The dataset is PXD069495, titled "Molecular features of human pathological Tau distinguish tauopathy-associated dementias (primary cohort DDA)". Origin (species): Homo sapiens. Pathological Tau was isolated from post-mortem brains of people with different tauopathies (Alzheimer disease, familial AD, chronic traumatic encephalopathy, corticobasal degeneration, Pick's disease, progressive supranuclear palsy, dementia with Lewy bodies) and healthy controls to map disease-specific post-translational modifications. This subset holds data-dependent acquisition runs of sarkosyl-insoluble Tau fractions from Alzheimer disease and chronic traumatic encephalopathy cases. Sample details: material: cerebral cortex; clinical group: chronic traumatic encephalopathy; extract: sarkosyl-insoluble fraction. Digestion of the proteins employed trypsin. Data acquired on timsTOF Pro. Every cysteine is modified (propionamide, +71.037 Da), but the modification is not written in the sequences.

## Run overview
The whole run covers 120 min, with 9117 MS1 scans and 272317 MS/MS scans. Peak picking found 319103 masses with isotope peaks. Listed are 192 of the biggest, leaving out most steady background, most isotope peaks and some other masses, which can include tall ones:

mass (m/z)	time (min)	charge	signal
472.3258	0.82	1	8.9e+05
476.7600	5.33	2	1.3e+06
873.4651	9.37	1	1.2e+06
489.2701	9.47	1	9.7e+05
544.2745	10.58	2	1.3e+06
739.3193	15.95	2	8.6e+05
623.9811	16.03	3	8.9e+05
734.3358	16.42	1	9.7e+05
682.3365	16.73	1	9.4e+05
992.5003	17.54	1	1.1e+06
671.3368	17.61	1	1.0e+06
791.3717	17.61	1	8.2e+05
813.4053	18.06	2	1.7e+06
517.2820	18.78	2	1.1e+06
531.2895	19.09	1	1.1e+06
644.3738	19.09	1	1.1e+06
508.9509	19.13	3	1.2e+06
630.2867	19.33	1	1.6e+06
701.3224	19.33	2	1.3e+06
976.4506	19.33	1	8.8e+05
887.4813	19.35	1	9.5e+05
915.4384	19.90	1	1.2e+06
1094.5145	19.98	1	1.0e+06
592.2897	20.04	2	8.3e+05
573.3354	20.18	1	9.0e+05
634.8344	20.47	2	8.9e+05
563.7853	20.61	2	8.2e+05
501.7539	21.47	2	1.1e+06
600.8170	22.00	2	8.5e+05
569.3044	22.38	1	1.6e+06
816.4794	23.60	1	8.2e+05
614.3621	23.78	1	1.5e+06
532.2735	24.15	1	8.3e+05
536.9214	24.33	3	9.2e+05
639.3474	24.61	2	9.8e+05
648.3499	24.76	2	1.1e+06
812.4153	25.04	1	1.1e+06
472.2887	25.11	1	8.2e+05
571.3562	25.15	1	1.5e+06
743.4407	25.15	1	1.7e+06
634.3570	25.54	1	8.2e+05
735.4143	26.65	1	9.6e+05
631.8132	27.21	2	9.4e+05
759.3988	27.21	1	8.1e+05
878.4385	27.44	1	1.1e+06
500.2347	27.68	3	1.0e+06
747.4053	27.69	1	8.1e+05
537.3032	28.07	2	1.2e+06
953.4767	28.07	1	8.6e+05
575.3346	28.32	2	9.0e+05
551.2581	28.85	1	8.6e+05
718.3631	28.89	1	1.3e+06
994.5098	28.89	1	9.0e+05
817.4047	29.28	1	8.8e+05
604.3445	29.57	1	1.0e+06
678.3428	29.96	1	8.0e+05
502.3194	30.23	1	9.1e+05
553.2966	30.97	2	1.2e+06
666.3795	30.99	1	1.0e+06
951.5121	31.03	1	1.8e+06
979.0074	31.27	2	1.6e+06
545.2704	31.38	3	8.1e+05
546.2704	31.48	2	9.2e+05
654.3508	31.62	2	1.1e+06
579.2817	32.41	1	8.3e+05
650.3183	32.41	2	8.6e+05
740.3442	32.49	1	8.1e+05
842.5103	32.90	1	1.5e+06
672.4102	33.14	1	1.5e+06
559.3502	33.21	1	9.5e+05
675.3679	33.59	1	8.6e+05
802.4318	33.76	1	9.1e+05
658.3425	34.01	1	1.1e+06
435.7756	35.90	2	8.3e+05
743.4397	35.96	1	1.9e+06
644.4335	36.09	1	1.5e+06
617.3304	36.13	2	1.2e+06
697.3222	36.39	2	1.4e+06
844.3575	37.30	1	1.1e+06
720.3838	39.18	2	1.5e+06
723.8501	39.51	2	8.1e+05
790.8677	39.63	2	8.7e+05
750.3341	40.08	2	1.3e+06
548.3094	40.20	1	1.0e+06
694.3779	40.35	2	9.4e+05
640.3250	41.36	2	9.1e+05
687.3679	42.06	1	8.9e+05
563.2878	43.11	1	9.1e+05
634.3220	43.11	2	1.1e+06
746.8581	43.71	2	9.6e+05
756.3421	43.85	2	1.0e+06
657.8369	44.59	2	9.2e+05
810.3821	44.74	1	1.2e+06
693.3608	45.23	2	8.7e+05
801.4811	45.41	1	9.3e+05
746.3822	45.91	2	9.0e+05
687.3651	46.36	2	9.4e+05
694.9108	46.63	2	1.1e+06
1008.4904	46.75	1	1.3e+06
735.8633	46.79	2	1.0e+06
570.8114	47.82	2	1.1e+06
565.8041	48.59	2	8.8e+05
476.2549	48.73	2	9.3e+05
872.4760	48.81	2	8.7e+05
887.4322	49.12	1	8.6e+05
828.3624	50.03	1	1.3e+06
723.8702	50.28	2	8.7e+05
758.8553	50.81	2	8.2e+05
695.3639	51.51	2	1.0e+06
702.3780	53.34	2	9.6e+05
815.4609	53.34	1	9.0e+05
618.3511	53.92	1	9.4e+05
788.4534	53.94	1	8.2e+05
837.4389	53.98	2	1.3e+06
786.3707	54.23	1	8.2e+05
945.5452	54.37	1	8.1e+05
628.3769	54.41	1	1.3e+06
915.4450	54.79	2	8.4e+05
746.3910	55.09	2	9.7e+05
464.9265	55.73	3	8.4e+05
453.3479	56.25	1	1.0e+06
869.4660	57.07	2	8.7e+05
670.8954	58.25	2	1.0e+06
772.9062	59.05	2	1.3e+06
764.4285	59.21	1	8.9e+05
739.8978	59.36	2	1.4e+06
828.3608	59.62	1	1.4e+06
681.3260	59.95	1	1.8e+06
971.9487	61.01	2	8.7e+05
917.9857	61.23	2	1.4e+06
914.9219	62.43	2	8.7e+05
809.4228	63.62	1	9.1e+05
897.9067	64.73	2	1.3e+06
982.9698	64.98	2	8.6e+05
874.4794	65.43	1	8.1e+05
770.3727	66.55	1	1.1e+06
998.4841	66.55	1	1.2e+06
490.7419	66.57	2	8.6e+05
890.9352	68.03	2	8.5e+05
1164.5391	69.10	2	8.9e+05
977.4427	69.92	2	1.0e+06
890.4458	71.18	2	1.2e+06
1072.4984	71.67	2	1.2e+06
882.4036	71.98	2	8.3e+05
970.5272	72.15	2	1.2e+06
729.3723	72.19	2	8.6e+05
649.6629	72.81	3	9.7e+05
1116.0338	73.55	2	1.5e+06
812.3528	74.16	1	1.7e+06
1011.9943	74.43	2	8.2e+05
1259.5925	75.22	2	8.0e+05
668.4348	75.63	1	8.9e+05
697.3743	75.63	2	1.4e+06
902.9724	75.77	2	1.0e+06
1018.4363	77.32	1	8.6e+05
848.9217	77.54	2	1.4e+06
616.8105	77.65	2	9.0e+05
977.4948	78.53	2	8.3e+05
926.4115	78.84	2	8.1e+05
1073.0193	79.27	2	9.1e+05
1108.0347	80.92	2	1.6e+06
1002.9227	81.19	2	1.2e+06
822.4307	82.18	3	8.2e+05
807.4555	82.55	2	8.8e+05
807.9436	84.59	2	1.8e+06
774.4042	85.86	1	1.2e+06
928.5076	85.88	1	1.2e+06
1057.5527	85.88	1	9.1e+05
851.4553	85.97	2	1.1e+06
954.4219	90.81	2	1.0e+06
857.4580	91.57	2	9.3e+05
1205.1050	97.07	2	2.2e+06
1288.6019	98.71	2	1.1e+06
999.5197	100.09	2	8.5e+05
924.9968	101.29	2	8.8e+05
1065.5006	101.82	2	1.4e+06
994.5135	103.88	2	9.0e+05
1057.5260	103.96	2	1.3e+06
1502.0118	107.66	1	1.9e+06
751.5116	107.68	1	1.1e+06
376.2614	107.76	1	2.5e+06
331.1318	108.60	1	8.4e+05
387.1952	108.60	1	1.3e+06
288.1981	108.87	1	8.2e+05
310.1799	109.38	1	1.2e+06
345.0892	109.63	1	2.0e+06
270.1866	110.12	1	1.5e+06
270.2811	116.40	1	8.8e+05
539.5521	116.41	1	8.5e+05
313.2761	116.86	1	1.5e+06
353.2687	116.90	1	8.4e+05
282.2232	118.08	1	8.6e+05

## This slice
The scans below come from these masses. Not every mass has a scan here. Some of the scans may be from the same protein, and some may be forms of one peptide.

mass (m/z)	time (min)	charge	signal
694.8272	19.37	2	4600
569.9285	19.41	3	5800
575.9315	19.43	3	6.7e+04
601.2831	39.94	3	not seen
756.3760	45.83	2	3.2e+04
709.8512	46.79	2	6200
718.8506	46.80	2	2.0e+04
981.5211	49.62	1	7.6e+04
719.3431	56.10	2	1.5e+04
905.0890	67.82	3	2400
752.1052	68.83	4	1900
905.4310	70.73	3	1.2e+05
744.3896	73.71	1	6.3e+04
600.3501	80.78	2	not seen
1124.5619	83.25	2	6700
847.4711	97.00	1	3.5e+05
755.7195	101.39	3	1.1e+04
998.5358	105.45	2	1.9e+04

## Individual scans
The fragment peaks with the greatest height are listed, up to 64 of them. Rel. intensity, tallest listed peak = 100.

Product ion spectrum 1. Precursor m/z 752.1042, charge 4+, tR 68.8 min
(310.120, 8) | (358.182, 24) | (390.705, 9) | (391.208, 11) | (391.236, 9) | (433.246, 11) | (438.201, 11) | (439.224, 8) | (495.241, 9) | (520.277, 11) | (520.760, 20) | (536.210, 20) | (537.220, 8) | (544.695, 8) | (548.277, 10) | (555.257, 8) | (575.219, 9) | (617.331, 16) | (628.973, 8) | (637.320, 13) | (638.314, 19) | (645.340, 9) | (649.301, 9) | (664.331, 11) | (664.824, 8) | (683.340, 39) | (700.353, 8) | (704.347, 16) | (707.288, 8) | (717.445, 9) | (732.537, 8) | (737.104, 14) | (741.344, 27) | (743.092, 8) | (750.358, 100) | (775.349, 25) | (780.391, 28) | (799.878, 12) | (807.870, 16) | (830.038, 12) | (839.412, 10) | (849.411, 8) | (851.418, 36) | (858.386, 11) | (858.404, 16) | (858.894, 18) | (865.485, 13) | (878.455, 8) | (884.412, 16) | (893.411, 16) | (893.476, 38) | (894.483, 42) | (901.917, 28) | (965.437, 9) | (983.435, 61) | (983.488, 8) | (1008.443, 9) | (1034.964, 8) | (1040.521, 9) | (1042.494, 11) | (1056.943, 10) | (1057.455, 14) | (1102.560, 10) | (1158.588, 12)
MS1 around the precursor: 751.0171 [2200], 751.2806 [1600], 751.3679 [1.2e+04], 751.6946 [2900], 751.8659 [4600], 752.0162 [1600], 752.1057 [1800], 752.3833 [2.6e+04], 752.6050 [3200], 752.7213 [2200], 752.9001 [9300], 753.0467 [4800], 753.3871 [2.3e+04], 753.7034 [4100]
ID: YKVEYPIM(ox)YSTDPEN(deam)GHIFNCIQR - 95%
Protein: Glutathione S-transferase 3, mitochondrial (MGST3, O14880)
Marked peaks: y5+ (704.347) | y6+ (851.418) | y9+ (1158.588) | y10++ (637.320) | y12++ (750.358) | y13++ (807.870) | y14++ (858.386) | y15++ (901.917) | y16++ (983.435) | y17++ (1056.943) | b3+ (391.236) | b4+ (520.277) | b5+ (683.340) | b6+ (780.391) | b6++ (390.705) | b7+ (893.476) | b8+ (1040.521) | b8++ (520.760) | y12-H2O++ (741.344) | y15-NH3++ (893.411) | a7+ (865.485) | int(PIM(ox)) (358.182) | int(PEN(deam)GH) (536.210) | y14++ M+1 (858.894) | b7+ M+1 (894.483)

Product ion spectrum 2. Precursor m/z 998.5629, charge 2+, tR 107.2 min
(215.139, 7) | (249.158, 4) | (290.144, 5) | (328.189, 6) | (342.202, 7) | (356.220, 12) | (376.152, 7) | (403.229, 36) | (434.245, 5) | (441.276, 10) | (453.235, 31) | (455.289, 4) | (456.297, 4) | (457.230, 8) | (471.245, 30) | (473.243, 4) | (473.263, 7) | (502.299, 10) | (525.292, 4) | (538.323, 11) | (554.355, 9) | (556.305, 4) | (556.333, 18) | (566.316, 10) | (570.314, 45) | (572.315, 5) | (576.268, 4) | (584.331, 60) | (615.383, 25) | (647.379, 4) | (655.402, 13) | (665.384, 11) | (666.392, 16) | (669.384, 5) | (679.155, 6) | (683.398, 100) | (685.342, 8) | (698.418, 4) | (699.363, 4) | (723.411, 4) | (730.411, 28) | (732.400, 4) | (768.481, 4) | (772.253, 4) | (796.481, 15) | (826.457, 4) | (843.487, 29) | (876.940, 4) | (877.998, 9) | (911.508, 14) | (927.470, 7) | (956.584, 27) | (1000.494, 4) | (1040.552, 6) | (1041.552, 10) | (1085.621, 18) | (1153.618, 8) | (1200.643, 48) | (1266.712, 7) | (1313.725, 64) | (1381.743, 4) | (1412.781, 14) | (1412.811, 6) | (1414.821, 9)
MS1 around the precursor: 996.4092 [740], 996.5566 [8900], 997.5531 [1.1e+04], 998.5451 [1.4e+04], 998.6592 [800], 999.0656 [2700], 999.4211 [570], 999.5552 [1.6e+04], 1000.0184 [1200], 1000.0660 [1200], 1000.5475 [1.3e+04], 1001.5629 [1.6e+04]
ID: no peptide assigned

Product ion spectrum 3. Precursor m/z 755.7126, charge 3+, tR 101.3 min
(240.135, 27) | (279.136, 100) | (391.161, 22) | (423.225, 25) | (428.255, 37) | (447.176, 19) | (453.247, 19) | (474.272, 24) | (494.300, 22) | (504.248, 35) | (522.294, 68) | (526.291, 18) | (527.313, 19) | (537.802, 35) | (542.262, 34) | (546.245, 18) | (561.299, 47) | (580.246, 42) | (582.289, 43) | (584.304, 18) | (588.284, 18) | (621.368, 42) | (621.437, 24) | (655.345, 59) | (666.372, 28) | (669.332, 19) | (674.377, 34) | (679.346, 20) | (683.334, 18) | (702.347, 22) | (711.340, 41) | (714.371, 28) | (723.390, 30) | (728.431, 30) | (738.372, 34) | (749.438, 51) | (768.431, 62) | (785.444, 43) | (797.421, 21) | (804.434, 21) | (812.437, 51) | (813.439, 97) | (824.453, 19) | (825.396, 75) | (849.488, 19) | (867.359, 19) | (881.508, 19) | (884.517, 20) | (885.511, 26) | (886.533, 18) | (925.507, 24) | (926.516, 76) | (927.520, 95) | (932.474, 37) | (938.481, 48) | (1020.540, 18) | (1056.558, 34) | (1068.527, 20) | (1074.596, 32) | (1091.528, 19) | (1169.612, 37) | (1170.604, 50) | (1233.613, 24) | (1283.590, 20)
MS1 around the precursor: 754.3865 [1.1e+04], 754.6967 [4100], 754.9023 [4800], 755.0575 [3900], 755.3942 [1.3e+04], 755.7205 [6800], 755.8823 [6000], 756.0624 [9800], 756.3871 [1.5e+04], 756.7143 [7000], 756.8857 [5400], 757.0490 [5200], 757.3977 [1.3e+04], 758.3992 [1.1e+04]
ID: MEPIAIIITDTEISEFDVTK - 90%
Protein: A-kinase anchor protein 5 (AKAP5, P24588)
Marked peaks: y6+ (738.372) | y7+ (825.396) | y8+ (938.481) | y11+ (1283.590) | b5+ (542.262) | b6+ (655.345) | b7+ (768.431) | b8+ (881.508)
Looks chimeric with: ENFIPTIVNFSAEEISDAIR, charge 3, m/z 755.73; its peaks: b3+ (391.161) | y5+ (561.299) | y6+ (674.377) | b6+ (702.347)

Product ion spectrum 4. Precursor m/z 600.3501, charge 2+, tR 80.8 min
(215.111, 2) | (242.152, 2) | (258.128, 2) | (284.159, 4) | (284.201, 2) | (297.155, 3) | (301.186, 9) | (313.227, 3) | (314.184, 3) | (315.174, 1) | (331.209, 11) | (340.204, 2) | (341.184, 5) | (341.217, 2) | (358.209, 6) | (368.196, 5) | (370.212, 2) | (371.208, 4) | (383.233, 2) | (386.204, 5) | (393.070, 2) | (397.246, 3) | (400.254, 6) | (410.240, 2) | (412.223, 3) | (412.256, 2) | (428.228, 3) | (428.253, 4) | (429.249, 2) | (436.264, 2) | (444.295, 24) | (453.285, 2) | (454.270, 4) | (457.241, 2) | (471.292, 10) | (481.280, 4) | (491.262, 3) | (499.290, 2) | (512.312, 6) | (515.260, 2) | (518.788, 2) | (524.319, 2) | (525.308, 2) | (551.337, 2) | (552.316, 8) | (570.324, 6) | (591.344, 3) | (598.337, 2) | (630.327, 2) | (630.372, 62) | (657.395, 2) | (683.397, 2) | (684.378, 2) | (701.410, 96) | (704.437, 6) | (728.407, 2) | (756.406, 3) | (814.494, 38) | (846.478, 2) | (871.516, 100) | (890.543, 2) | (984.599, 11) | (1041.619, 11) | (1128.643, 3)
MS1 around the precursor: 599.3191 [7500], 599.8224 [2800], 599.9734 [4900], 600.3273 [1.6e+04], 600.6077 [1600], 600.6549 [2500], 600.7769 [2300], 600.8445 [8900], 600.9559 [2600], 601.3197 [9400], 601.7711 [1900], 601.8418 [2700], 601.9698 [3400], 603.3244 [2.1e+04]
ID: ASGLGLAWIVGR - 99%
Protein: Glutathione S-transferase 3, mitochondrial (MGST3, O14880)
Marked peaks: y3+ (331.209) | y4+ (444.295) | y5+ (630.372) | y6+ (701.410) | y7+ (814.494) | y8+ (871.516) | y8++ (436.264) | y9+ (984.599) | y10+ (1041.619) | y11+ (1128.643) | b5+ (386.204) | b6+ (499.290) | b7+ (570.324) | b8+ (756.406) | y2-NH3+ (215.111) | y3-NH3+ (314.184) | y6-NH3+ (684.378) | b5-H2O+ (368.196) | b6-H2O+ (481.280) | b7-H2O+ (552.316) | a5+ (358.209) | a6+ (471.292) | a8+ (728.407) | precursor-H2O++ (591.344) | int(GLA) (242.152) | int(GLGL) (341.217) | int(LAW) (371.208) | int(GLAW) (428.228)

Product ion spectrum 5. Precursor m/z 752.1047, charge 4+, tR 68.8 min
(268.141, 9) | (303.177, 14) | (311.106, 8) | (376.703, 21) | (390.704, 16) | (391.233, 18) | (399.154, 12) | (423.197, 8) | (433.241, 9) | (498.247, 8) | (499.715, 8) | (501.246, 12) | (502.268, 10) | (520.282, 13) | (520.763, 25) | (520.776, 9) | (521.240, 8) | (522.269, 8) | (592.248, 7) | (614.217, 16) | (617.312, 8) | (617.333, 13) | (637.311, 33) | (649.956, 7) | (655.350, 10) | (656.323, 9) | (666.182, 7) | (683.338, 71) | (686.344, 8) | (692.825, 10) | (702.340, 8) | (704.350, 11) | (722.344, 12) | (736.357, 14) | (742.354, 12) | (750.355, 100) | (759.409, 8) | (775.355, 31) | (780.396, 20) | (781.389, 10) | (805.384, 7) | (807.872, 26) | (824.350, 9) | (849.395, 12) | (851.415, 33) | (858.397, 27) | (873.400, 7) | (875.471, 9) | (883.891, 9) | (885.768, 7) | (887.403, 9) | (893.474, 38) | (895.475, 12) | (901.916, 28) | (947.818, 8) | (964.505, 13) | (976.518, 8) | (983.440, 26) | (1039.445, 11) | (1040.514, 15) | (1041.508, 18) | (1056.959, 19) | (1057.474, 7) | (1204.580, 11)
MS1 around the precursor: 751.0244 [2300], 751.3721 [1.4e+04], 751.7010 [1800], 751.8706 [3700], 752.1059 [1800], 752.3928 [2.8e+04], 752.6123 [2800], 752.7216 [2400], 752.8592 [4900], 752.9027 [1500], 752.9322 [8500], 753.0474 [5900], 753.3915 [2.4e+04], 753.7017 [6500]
Same precursor as scan 1 and at about the same time. The peaks in common include that scan's y6+, y10++, y12++, y13++, y14++, y15++, y16++ and y17++.
ID: YKVEYPIM(ox)YSTDPEN(deam)GHIFNCIQR - 95%
Protein: Glutathione S-transferase 3, mitochondrial (MGST3, O14880)
Marked peaks: y2+ (303.177) | y5+ (704.350) | y6+ (851.415) | y7+ (964.505) | y10++ (637.311) | y12++ (750.355) | y13++ (807.872) | y14++ (858.397) | y15++ (901.916) | y16++ (983.440) | y17++ (1056.959) | b3+ (391.233) | b4+ (520.282) | b5+ (683.338) | b6+ (780.396) | b6++ (390.704) | b7+ (893.474) | b8+ (1040.514) | b8++ (520.763) | y11-H2O++ (692.825) | y14-H2O++ (849.395) | b4-H2O+ (502.268) | b7-H2O+ (875.471) | b8-CH4SO+ (976.518) | a5+ (655.350) | int(M(ox)Y) (311.106) | int(PEN(deam)G) (399.154) | int(N(deam)GHI) (423.197) | int(YPIM(ox)) (521.240) | b8+ M+1 (1041.508)

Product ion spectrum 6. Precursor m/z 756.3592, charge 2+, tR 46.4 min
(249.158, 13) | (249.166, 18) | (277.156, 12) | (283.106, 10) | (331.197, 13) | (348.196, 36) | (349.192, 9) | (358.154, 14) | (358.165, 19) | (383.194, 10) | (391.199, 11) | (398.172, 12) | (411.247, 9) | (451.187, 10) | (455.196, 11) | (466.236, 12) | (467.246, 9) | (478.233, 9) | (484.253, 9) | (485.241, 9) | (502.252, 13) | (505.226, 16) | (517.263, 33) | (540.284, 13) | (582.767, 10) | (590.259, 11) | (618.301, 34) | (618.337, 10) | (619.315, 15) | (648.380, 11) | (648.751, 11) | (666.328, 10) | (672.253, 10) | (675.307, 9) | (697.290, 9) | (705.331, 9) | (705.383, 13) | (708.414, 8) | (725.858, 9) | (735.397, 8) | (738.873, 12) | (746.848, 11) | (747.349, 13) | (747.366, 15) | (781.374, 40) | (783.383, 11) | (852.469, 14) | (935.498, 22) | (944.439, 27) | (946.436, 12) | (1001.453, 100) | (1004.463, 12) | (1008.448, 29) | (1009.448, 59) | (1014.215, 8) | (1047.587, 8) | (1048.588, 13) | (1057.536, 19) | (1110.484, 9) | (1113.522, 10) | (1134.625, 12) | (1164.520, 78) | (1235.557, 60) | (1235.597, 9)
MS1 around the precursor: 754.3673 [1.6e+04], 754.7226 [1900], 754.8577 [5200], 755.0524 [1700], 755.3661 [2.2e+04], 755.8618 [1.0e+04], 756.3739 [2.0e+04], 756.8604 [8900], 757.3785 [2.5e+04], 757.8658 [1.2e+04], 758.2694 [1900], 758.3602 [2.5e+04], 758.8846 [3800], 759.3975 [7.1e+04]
ID: LYAYGYYTGEPSK - 99%
Protein: Glutathione S-transferase 3, mitochondrial (MGST3, O14880)
Marked peaks: y3+ (331.197) | y5+ (517.263) | y6+ (618.301) | y7+ (781.374) | y8+ (944.439) | y9+ (1001.453) | y10+ (1164.520) | y10++ (582.767) | y11+ (1235.557) | b2+ (277.156) | b3+ (348.196) | a2+ (249.158) | precursor-H2O++ (747.349) | int(YAY) (398.172) | int(YAYG) (455.196)

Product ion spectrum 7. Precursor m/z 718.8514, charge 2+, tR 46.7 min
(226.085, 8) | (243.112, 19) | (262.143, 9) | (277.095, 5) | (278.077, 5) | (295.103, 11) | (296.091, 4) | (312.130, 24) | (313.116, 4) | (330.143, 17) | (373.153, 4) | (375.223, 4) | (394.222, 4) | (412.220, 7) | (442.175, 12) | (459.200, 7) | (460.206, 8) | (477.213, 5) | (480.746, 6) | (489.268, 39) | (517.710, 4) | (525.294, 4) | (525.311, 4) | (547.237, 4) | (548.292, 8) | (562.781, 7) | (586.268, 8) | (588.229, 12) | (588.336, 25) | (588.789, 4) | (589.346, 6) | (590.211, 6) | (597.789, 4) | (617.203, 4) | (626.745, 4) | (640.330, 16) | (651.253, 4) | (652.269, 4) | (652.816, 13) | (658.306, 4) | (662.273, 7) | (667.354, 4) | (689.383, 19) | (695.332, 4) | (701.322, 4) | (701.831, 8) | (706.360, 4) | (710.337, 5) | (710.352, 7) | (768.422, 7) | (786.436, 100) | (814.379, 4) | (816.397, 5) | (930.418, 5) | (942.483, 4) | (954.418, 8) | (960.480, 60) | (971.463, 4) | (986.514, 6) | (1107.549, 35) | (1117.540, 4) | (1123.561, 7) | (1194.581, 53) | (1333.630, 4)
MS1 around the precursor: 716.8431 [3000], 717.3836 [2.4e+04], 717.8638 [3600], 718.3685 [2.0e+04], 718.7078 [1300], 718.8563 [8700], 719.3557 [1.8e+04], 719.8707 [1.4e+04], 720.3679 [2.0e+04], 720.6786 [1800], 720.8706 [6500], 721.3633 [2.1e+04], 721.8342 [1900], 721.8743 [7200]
ID: NQSFCPTVNLDK - 99%
Protein: Large ribosomal subunit protein uL15 (RPL27A, P46776)
Marked peaks: y2+ (262.143) | y3+ (375.223) | y4+ (489.268) | y5+ (588.336) | y6+ (689.383) | y7+ (786.436) | y8+ (960.480) | y8++ (480.746) | y9+ (1107.549) | y10+ (1194.581) | y10++ (597.789) | b2+ (243.112) | b3+ (330.143) | b4+ (477.213) | b5+ (651.253) | y7-H2O+ (768.422) | y8-H2O+ (942.483) | y10-H2O++ (588.789) | y11-H2O++ (652.816) | b2-NH3+ (226.085) | b3-H2O+ (312.130) | b3-NH3+ (313.116) | b4-H2O+ (459.200) | b8-H2O+ (930.418) | precursor-NH3++ (710.337) | int(CPT) (373.153) | int(PTVN) (412.220) | int(PTVNLD) (640.330)

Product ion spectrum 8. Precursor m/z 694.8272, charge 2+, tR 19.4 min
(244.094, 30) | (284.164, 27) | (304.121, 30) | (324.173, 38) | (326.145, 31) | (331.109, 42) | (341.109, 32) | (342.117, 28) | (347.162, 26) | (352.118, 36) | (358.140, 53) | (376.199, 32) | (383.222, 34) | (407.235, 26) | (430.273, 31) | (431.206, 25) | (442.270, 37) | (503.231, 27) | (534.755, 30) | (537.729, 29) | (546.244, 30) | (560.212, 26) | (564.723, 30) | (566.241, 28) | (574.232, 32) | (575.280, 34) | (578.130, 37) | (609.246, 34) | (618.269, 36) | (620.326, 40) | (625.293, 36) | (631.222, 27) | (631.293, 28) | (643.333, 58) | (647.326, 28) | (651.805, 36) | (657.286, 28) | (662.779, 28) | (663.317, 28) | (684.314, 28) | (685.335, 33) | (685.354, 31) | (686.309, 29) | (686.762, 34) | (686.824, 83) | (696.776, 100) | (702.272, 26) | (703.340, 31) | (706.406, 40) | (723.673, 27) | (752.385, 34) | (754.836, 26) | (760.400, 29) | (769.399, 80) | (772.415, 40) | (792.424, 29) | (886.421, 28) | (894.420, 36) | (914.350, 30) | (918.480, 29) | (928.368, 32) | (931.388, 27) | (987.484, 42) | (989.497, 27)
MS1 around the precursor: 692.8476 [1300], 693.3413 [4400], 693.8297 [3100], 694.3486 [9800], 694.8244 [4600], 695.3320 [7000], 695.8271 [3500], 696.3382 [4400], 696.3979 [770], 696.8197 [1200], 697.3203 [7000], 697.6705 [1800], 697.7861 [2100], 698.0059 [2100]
ID: CQVTHEGSTVEK - 40%
Protein: Immunoglobulin lambda constant 2 (IGLC2, P0DOY2) (or a close relative), if the peptide is right
Marked peaks: y6+ (620.326) | y8+ (886.421) | y9+ (987.484) | b4+ (503.231) | precursor-NH3++ (686.309)

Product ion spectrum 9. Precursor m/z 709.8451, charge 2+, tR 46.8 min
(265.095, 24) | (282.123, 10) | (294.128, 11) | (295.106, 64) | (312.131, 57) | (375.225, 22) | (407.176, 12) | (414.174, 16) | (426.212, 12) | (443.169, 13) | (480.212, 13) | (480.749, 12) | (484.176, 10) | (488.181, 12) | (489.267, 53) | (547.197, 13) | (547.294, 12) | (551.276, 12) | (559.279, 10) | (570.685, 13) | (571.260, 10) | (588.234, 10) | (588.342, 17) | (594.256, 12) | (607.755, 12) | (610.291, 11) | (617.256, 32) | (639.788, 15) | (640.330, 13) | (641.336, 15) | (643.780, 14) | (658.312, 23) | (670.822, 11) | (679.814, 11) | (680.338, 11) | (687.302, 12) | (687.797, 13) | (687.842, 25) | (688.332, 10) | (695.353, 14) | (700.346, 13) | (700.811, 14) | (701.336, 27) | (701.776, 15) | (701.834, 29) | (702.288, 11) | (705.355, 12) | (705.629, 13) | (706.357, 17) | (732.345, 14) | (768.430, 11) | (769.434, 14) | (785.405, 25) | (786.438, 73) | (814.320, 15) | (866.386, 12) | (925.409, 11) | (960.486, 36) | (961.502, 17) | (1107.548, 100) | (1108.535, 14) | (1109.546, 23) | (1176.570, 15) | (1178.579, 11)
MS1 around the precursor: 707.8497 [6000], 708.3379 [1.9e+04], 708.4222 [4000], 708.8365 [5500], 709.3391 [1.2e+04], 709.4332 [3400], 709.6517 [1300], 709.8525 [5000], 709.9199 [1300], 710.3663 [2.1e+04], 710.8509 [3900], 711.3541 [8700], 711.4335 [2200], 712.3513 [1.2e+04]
Relative to scan 7, this peptide measures about 18.01 Da lighter. The peaks in common include scan 7's y3+, y4+, y5+, y7+, y8+, y8++ and y9+. Moved by the same mass: that scan's b3+ to 312.131, y10+ to 1176.570.
ID: NQS(-h2o)FCPTVNLDK - 90%
Protein: Large ribosomal subunit protein uL15 (RPL27A, P46776)
Marked peaks: y3+ (375.225) | y4+ (489.267) | y5+ (588.342) | y7+ (786.438) | y8+ (960.486) | y8++ (480.749) | y9+ (1107.548) | y10+ (1176.570) | b3+ (312.131) | y7-H2O+ (768.430) | b3-NH3+ (295.106) | b7-NH3+ (814.320) | precursor-NH3++ (701.336) | int(PTVNLD) (640.330) | precursor-NH3++ M+1 (701.834)

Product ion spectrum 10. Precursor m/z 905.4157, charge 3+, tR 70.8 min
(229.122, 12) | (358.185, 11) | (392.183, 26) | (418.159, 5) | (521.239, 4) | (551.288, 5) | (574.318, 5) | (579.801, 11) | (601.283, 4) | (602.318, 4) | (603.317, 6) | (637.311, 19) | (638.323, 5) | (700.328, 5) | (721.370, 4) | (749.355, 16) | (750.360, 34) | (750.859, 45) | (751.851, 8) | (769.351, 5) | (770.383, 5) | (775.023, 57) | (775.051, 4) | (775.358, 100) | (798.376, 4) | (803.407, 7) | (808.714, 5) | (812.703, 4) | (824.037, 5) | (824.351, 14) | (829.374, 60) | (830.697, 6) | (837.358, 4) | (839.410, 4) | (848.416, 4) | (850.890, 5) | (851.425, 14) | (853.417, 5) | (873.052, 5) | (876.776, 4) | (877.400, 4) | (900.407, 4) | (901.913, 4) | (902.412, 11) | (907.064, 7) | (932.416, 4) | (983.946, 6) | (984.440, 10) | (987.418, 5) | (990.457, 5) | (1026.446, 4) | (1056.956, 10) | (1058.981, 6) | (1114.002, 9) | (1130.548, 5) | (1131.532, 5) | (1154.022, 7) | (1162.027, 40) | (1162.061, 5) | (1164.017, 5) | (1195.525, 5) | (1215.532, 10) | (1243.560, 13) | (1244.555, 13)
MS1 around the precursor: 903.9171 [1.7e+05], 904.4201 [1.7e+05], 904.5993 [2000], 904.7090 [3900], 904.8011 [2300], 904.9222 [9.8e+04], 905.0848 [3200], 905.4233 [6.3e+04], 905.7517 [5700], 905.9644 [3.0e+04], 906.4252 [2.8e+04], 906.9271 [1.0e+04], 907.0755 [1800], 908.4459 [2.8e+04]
Against scan 1, this peptide measures about 291.16 Da lighter. Shared peaks include that scan's y6+, y10++, y12++, y15++ and y17++. Moved by the same mass: that scan's b4+ to 229.122 (b2+ here), b5+ to 392.183 (b3+ here), b7+ to 602.318 (b5+ here), b8+ to 749.355 (b6+ here).
ID: VEYPIM(ox)YSTDPEN(deam)GHIFNCIQR - 90%
Protein: Glutathione S-transferase 3, mitochondrial (MGST3, O14880)
Marked peaks: y6+ (851.425) | y8++ (551.288) | y9++ (579.801) | y10++ (637.311) | y12++ (750.360) | y15++ (901.913) | y17++ (1056.956) | y19++ (1162.027) | y19+++ (775.023) | y20++ (1243.560) | y20+++ (829.374) | b2+ (229.122) | b3+ (392.183) | b5+ (602.318) | b6+ (749.355) | b10+ (1215.532) | b16++ (932.416) | b7-CH4SO+ (848.416) | y12++ M+1 (750.859) | y19+++ M+1 (775.358)

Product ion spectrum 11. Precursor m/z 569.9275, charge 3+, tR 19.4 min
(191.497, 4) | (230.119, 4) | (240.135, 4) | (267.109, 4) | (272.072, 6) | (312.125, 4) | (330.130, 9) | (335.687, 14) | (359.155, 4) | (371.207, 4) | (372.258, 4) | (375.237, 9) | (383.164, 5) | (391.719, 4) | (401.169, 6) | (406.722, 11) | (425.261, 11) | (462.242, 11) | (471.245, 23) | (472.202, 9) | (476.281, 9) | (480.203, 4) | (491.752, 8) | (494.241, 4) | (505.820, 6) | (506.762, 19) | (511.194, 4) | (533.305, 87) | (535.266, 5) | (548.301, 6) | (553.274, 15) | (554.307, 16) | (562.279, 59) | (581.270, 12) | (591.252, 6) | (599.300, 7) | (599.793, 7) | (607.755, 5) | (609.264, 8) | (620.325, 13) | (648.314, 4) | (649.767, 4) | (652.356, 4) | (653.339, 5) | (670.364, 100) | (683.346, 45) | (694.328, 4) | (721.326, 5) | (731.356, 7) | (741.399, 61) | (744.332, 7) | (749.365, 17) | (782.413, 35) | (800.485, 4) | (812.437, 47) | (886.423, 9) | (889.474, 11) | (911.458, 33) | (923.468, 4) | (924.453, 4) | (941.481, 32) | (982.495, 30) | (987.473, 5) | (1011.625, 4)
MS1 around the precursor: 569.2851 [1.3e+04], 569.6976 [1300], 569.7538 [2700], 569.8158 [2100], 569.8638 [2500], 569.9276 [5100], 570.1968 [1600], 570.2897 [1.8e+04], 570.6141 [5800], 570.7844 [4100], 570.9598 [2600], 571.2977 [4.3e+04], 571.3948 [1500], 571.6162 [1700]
ID: S(-h2o)YSCQVTHEGSTVEK - 20%; alternatively SYS(-h2o)CQVTHEGSTVEK - 20%
Protein: Immunoglobulin lambda constant 2 (IGLC2, P0DOY2) (or a close relative), if the peptide is right
Marked peaks (top candidate): y6+ (620.325) | y7+ (749.365) | y8+ (886.423) | y9+ (987.473) | y9++ (494.241) | b8++ (480.203) | y7-H2O+ (731.356) | y10-NH3++ (535.266)

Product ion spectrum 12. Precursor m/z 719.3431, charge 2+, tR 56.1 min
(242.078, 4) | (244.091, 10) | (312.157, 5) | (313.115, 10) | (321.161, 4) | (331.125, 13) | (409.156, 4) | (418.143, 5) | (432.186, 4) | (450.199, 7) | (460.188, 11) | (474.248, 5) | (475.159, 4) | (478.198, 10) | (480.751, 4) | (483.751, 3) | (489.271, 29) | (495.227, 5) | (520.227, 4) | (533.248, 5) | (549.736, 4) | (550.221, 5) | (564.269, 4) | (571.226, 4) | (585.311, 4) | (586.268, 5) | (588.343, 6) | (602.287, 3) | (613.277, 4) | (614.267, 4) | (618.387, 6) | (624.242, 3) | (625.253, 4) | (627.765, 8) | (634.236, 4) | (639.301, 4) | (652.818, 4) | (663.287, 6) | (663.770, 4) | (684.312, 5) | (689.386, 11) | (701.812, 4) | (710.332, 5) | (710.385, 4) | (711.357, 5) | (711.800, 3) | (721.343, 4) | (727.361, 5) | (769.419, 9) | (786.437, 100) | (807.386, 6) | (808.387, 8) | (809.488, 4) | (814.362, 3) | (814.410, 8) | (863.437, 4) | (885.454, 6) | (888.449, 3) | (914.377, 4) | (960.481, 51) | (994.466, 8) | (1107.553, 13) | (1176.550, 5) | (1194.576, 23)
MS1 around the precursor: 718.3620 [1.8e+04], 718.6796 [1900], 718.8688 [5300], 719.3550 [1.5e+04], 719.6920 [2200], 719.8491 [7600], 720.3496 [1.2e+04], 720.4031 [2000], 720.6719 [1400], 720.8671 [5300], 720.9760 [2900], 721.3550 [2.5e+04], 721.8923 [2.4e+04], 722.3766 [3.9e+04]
Compared with scan 7, the neutral mass is about 0.98 Da heavier. Shared peaks include scan 7's y4+, y5+, y6+, y7+, y8+, y8++, y9+ and y10+. Moved by the same mass: scan 7's b2+ to 244.091, b3+ to 331.125, b4+ to 478.198.
ID: N(deam)QSFCPTVNLDK - 90%; alternatively NQ(deam)SFCPTVNLDK - 10%
Protein: Large ribosomal subunit protein uL15 (RPL27A, P46776)
Marked peaks (top candidate): y4+ (489.271) | y5+ (588.343) | y6+ (689.386) | y7+ (786.437) | y8+ (960.481) | y8++ (480.751) | y9+ (1107.553) | y10+ (1194.576) | b2+ (244.091) | b3+ (331.125) | b4+ (478.198) | b10+ (1176.550) | y7-NH3+ (769.419) | y11-H2O++ (652.818) | b3-H2O+ (313.115) | b4-H2O+ (460.188) | b5-H2O+ (634.236) | a4+ (450.199) | precursor-H2O++ (710.332) | int(SFC) (409.156) | int(FCPT) (520.227)

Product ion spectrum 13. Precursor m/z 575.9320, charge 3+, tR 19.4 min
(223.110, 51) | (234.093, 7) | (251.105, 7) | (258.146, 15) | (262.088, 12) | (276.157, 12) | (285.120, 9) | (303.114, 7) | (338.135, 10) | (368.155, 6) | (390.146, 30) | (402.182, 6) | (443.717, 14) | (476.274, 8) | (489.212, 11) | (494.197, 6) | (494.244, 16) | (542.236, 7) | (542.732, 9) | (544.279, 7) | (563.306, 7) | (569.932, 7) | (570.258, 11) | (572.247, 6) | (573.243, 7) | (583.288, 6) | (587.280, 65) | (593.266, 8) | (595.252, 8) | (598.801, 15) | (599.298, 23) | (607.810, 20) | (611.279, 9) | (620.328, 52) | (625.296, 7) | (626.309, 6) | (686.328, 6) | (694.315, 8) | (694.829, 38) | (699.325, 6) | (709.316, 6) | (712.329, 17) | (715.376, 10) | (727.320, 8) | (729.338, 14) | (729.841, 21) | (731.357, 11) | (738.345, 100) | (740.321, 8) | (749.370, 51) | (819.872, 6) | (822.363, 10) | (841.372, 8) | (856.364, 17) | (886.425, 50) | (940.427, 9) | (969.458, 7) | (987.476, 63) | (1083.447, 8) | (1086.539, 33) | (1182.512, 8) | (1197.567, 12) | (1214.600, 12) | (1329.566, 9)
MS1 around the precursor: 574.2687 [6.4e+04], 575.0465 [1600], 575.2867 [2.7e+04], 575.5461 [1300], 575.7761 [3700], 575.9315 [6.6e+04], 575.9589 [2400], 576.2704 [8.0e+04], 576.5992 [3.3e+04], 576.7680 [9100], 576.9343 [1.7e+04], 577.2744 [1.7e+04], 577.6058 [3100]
ID: SYSCQVTHEGSTVEK - 99%
Protein: Immunoglobulin lambda constant 2 (IGLC2, P0DOY2) (or a close relative)
Marked peaks: y2+ (276.157) | y4+ (476.274) | y5+ (563.306) | y6+ (620.328) | y7+ (749.370) | y8+ (886.425) | y8++ (443.717) | y9+ (987.476) | y9++ (494.244) | y10+ (1086.539) | y11+ (1214.600) | y11++ (607.810) | y12++ (694.829) | y13++ (738.345) | y14++ (819.872) | b2+ (251.105) | b3+ (338.135) | b8++ (489.212) | y2-H2O+ (258.146) | y7-H2O+ (731.357) | y9-H2O+ (969.458) | y11-NH3+ (1197.567) | y11-H2O++ (598.801) | y11-NH3++ (599.298) | y13-H2O++ (729.338) | y13-NH3++ (729.841) | b10-H2O++ (573.243) | a2+ (223.110) | precursor-H2O+++ (569.932) | precursor-NH3+++ (570.258) | int(SC-CO) (234.093) | int(SC) (262.088) | int(CQ) (303.114) | int(THE) (368.155) | int(SCQ) (390.146) | int(CQV) (402.182)

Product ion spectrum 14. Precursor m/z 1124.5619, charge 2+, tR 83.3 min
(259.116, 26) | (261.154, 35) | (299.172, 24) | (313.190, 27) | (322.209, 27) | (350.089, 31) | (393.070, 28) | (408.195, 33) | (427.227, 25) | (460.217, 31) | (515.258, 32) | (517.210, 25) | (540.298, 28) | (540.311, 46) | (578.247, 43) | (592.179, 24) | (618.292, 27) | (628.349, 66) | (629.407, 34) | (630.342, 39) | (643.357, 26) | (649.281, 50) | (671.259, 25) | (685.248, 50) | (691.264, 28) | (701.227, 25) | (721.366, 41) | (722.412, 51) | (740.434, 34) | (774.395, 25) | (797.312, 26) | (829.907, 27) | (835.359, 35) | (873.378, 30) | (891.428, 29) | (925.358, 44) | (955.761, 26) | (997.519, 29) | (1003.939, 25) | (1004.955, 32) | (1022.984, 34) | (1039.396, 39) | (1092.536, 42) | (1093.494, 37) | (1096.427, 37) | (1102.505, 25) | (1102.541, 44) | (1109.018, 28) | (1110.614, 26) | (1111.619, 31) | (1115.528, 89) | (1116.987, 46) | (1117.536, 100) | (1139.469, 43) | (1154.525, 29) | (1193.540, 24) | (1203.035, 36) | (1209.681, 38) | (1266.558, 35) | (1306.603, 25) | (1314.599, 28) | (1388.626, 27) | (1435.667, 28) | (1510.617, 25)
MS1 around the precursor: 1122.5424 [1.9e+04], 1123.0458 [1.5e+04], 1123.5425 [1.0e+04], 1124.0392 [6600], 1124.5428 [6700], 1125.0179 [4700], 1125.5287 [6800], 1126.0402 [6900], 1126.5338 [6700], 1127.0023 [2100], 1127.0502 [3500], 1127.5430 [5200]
ID: NAIQLSIEQLVNEM(ox)ASDDNK - 90%
Protein: A-kinase anchor protein 5 (AKAP5, P24588)
Marked peaks: y2+ (261.154) | y5+ (578.247) | y6+ (649.281) | y8+ (925.358) | y9+ (1039.396) | b3+ (299.172) | b4+ (427.227) | b5+ (540.311) | b7+ (740.434) | b9+ (997.519) | b10+ (1110.614) | b11+ (1209.681) | y18-H2O++ (1022.984) | b7-H2O+ (722.412) | precursor-CH4SO++ (1092.536) | precursor-H2O++ (1115.528) | b10+ M+1 (1111.619)

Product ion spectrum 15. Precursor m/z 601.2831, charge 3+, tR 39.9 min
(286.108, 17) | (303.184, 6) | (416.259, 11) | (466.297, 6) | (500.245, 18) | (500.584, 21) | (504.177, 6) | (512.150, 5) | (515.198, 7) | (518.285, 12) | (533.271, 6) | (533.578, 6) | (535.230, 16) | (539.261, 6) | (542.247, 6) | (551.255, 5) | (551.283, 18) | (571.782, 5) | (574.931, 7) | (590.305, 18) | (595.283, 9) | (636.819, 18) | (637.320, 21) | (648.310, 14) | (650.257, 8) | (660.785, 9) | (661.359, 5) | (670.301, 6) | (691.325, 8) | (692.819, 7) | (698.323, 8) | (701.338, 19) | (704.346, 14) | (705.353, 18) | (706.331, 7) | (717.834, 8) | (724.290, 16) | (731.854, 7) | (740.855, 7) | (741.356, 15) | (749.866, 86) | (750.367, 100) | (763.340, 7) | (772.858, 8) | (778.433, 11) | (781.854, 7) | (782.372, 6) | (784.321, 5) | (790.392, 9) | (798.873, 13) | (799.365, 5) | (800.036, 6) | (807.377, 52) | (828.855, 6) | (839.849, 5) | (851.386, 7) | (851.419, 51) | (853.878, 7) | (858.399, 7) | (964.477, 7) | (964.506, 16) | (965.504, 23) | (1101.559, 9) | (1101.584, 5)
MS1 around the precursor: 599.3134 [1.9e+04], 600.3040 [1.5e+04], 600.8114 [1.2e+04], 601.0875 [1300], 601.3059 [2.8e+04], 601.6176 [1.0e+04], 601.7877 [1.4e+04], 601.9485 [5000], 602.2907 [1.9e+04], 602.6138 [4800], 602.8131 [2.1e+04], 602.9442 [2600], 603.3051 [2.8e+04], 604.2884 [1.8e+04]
Against scan 5, the neutral mass is about 1203.56 Da lighter. Shared peaks include that scan's y5+, y6+ and y7+.
ID: STDPENGHIFNCIQR - 99%
Protein: Glutathione S-transferase 3, mitochondrial (MGST3, O14880)
Marked peaks: y3+ (416.259) | y4+ (590.305) | y5+ (704.346) | y6+ (851.419) | y7+ (964.506) | y8+ (1101.559) | y8++ (551.283) | y10++ (636.819) | y11++ (701.338) | y12++ (749.866) | y12+++ (500.245) | y13++ (807.377) | y11-NH3++ (692.819) | y12-H2O++ (740.855) | y12-NH3++ (741.356) | y13-NH3++ (798.873) | b3-H2O+ (286.108) | precursor-H2O+++ (595.283) | int(PENGHI) (648.310) | y12+++ M+1 (500.584) | y10++ M+1 (637.320) | y12++ M+1 (750.367)

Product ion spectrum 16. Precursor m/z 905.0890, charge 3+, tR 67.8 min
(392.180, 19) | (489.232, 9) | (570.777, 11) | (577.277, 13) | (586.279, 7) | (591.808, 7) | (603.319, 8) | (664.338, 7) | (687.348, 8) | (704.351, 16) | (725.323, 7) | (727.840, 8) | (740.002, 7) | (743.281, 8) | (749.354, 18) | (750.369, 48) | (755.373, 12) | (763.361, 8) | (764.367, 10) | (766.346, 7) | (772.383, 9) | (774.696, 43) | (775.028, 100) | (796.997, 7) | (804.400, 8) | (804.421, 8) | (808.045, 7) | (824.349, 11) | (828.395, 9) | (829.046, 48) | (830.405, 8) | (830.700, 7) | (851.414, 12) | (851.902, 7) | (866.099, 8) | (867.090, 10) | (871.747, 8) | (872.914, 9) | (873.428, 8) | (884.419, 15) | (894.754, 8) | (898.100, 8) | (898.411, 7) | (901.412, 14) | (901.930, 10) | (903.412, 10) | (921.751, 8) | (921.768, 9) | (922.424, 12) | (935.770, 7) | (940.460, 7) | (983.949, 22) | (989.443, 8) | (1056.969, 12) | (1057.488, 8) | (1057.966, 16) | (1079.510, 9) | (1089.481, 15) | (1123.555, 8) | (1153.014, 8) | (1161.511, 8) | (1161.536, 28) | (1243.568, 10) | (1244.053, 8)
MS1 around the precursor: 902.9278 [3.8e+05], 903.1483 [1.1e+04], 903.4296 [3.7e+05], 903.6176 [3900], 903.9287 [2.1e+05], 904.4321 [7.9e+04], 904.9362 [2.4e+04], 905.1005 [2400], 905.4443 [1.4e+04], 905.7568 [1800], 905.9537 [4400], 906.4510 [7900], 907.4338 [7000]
Compared with scan 10, the neutral mass is about 0.98 Da lighter. Shared peaks include that scan's b3+, b6+ and y6+. Moved by the same mass, divided by the ion's charge: that scan's y15++ to 901.412, y19++ to 1161.536, y20+++ to 829.046.
ID: VEYPIM(ox)YSTDPENGHIFNCIQR - 90%
Protein: Glutathione S-transferase 3, mitochondrial (MGST3, O14880)
Marked peaks: y5+ (704.351) | y6+ (851.414) | y15++ (901.412) | y19++ (1161.536) | y20+++ (829.046) | b3+ (392.180) | b4+ (489.232) | b6+ (749.354) | y19-NH3++ (1153.014)

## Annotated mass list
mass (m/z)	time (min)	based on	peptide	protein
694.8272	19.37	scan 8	CQVTHEGSTVEK (only a guess)	IGLC2 (or a close relative), if the peptide is right
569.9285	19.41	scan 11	S(-h2o)YSCQVTHEGSTVEK (only a guess)	IGLC2 (or a close relative), if the peptide is right
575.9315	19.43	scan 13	SYSCQVTHEGSTVEK	IGLC2 (or a close relative)
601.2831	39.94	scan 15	STDPENGHIFNCIQR	MGST3
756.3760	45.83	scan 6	LYAYGYYTGEPSK	MGST3
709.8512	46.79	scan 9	NQS(-h2o)FCPTVNLDK	RPL27A
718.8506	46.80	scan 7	NQSFCPTVNLDK	RPL27A
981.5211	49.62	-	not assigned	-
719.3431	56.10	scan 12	N(deam)QSFCPTVNLDK (site uncertain)	RPL27A
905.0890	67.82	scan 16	VEYPIM(ox)YSTDPENGHIFNCIQR	MGST3
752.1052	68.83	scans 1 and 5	YKVEYPIM(ox)YSTDPEN(deam)GHIFNCIQR	MGST3
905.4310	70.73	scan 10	VEYPIM(ox)YSTDPEN(deam)GHIFNCIQR	MGST3
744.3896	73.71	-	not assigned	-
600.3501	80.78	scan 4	ASGLGLAWIVGR	MGST3
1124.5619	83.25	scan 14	NAIQLSIEQLVNEM(ox)ASDDNK	AKAP5
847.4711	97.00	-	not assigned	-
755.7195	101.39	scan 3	MEPIAIIITDTEISEFDVTK	AKAP5
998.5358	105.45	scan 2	not assigned	-

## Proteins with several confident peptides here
- Scans 1, 4, 5, 6, 10, 15 and 16: 5 peptides of Glutathione S-transferase 3, mitochondrial (MGST3, O14880). These scans cover residues 36-59, 86-97 and 99-111 of its 152 residues.
- Scans 3 and 14: 2 peptides of A-kinase anchor protein 5 (AKAP5, P24588). These scans cover residues 335-354 and 402-421 of its 427 residues.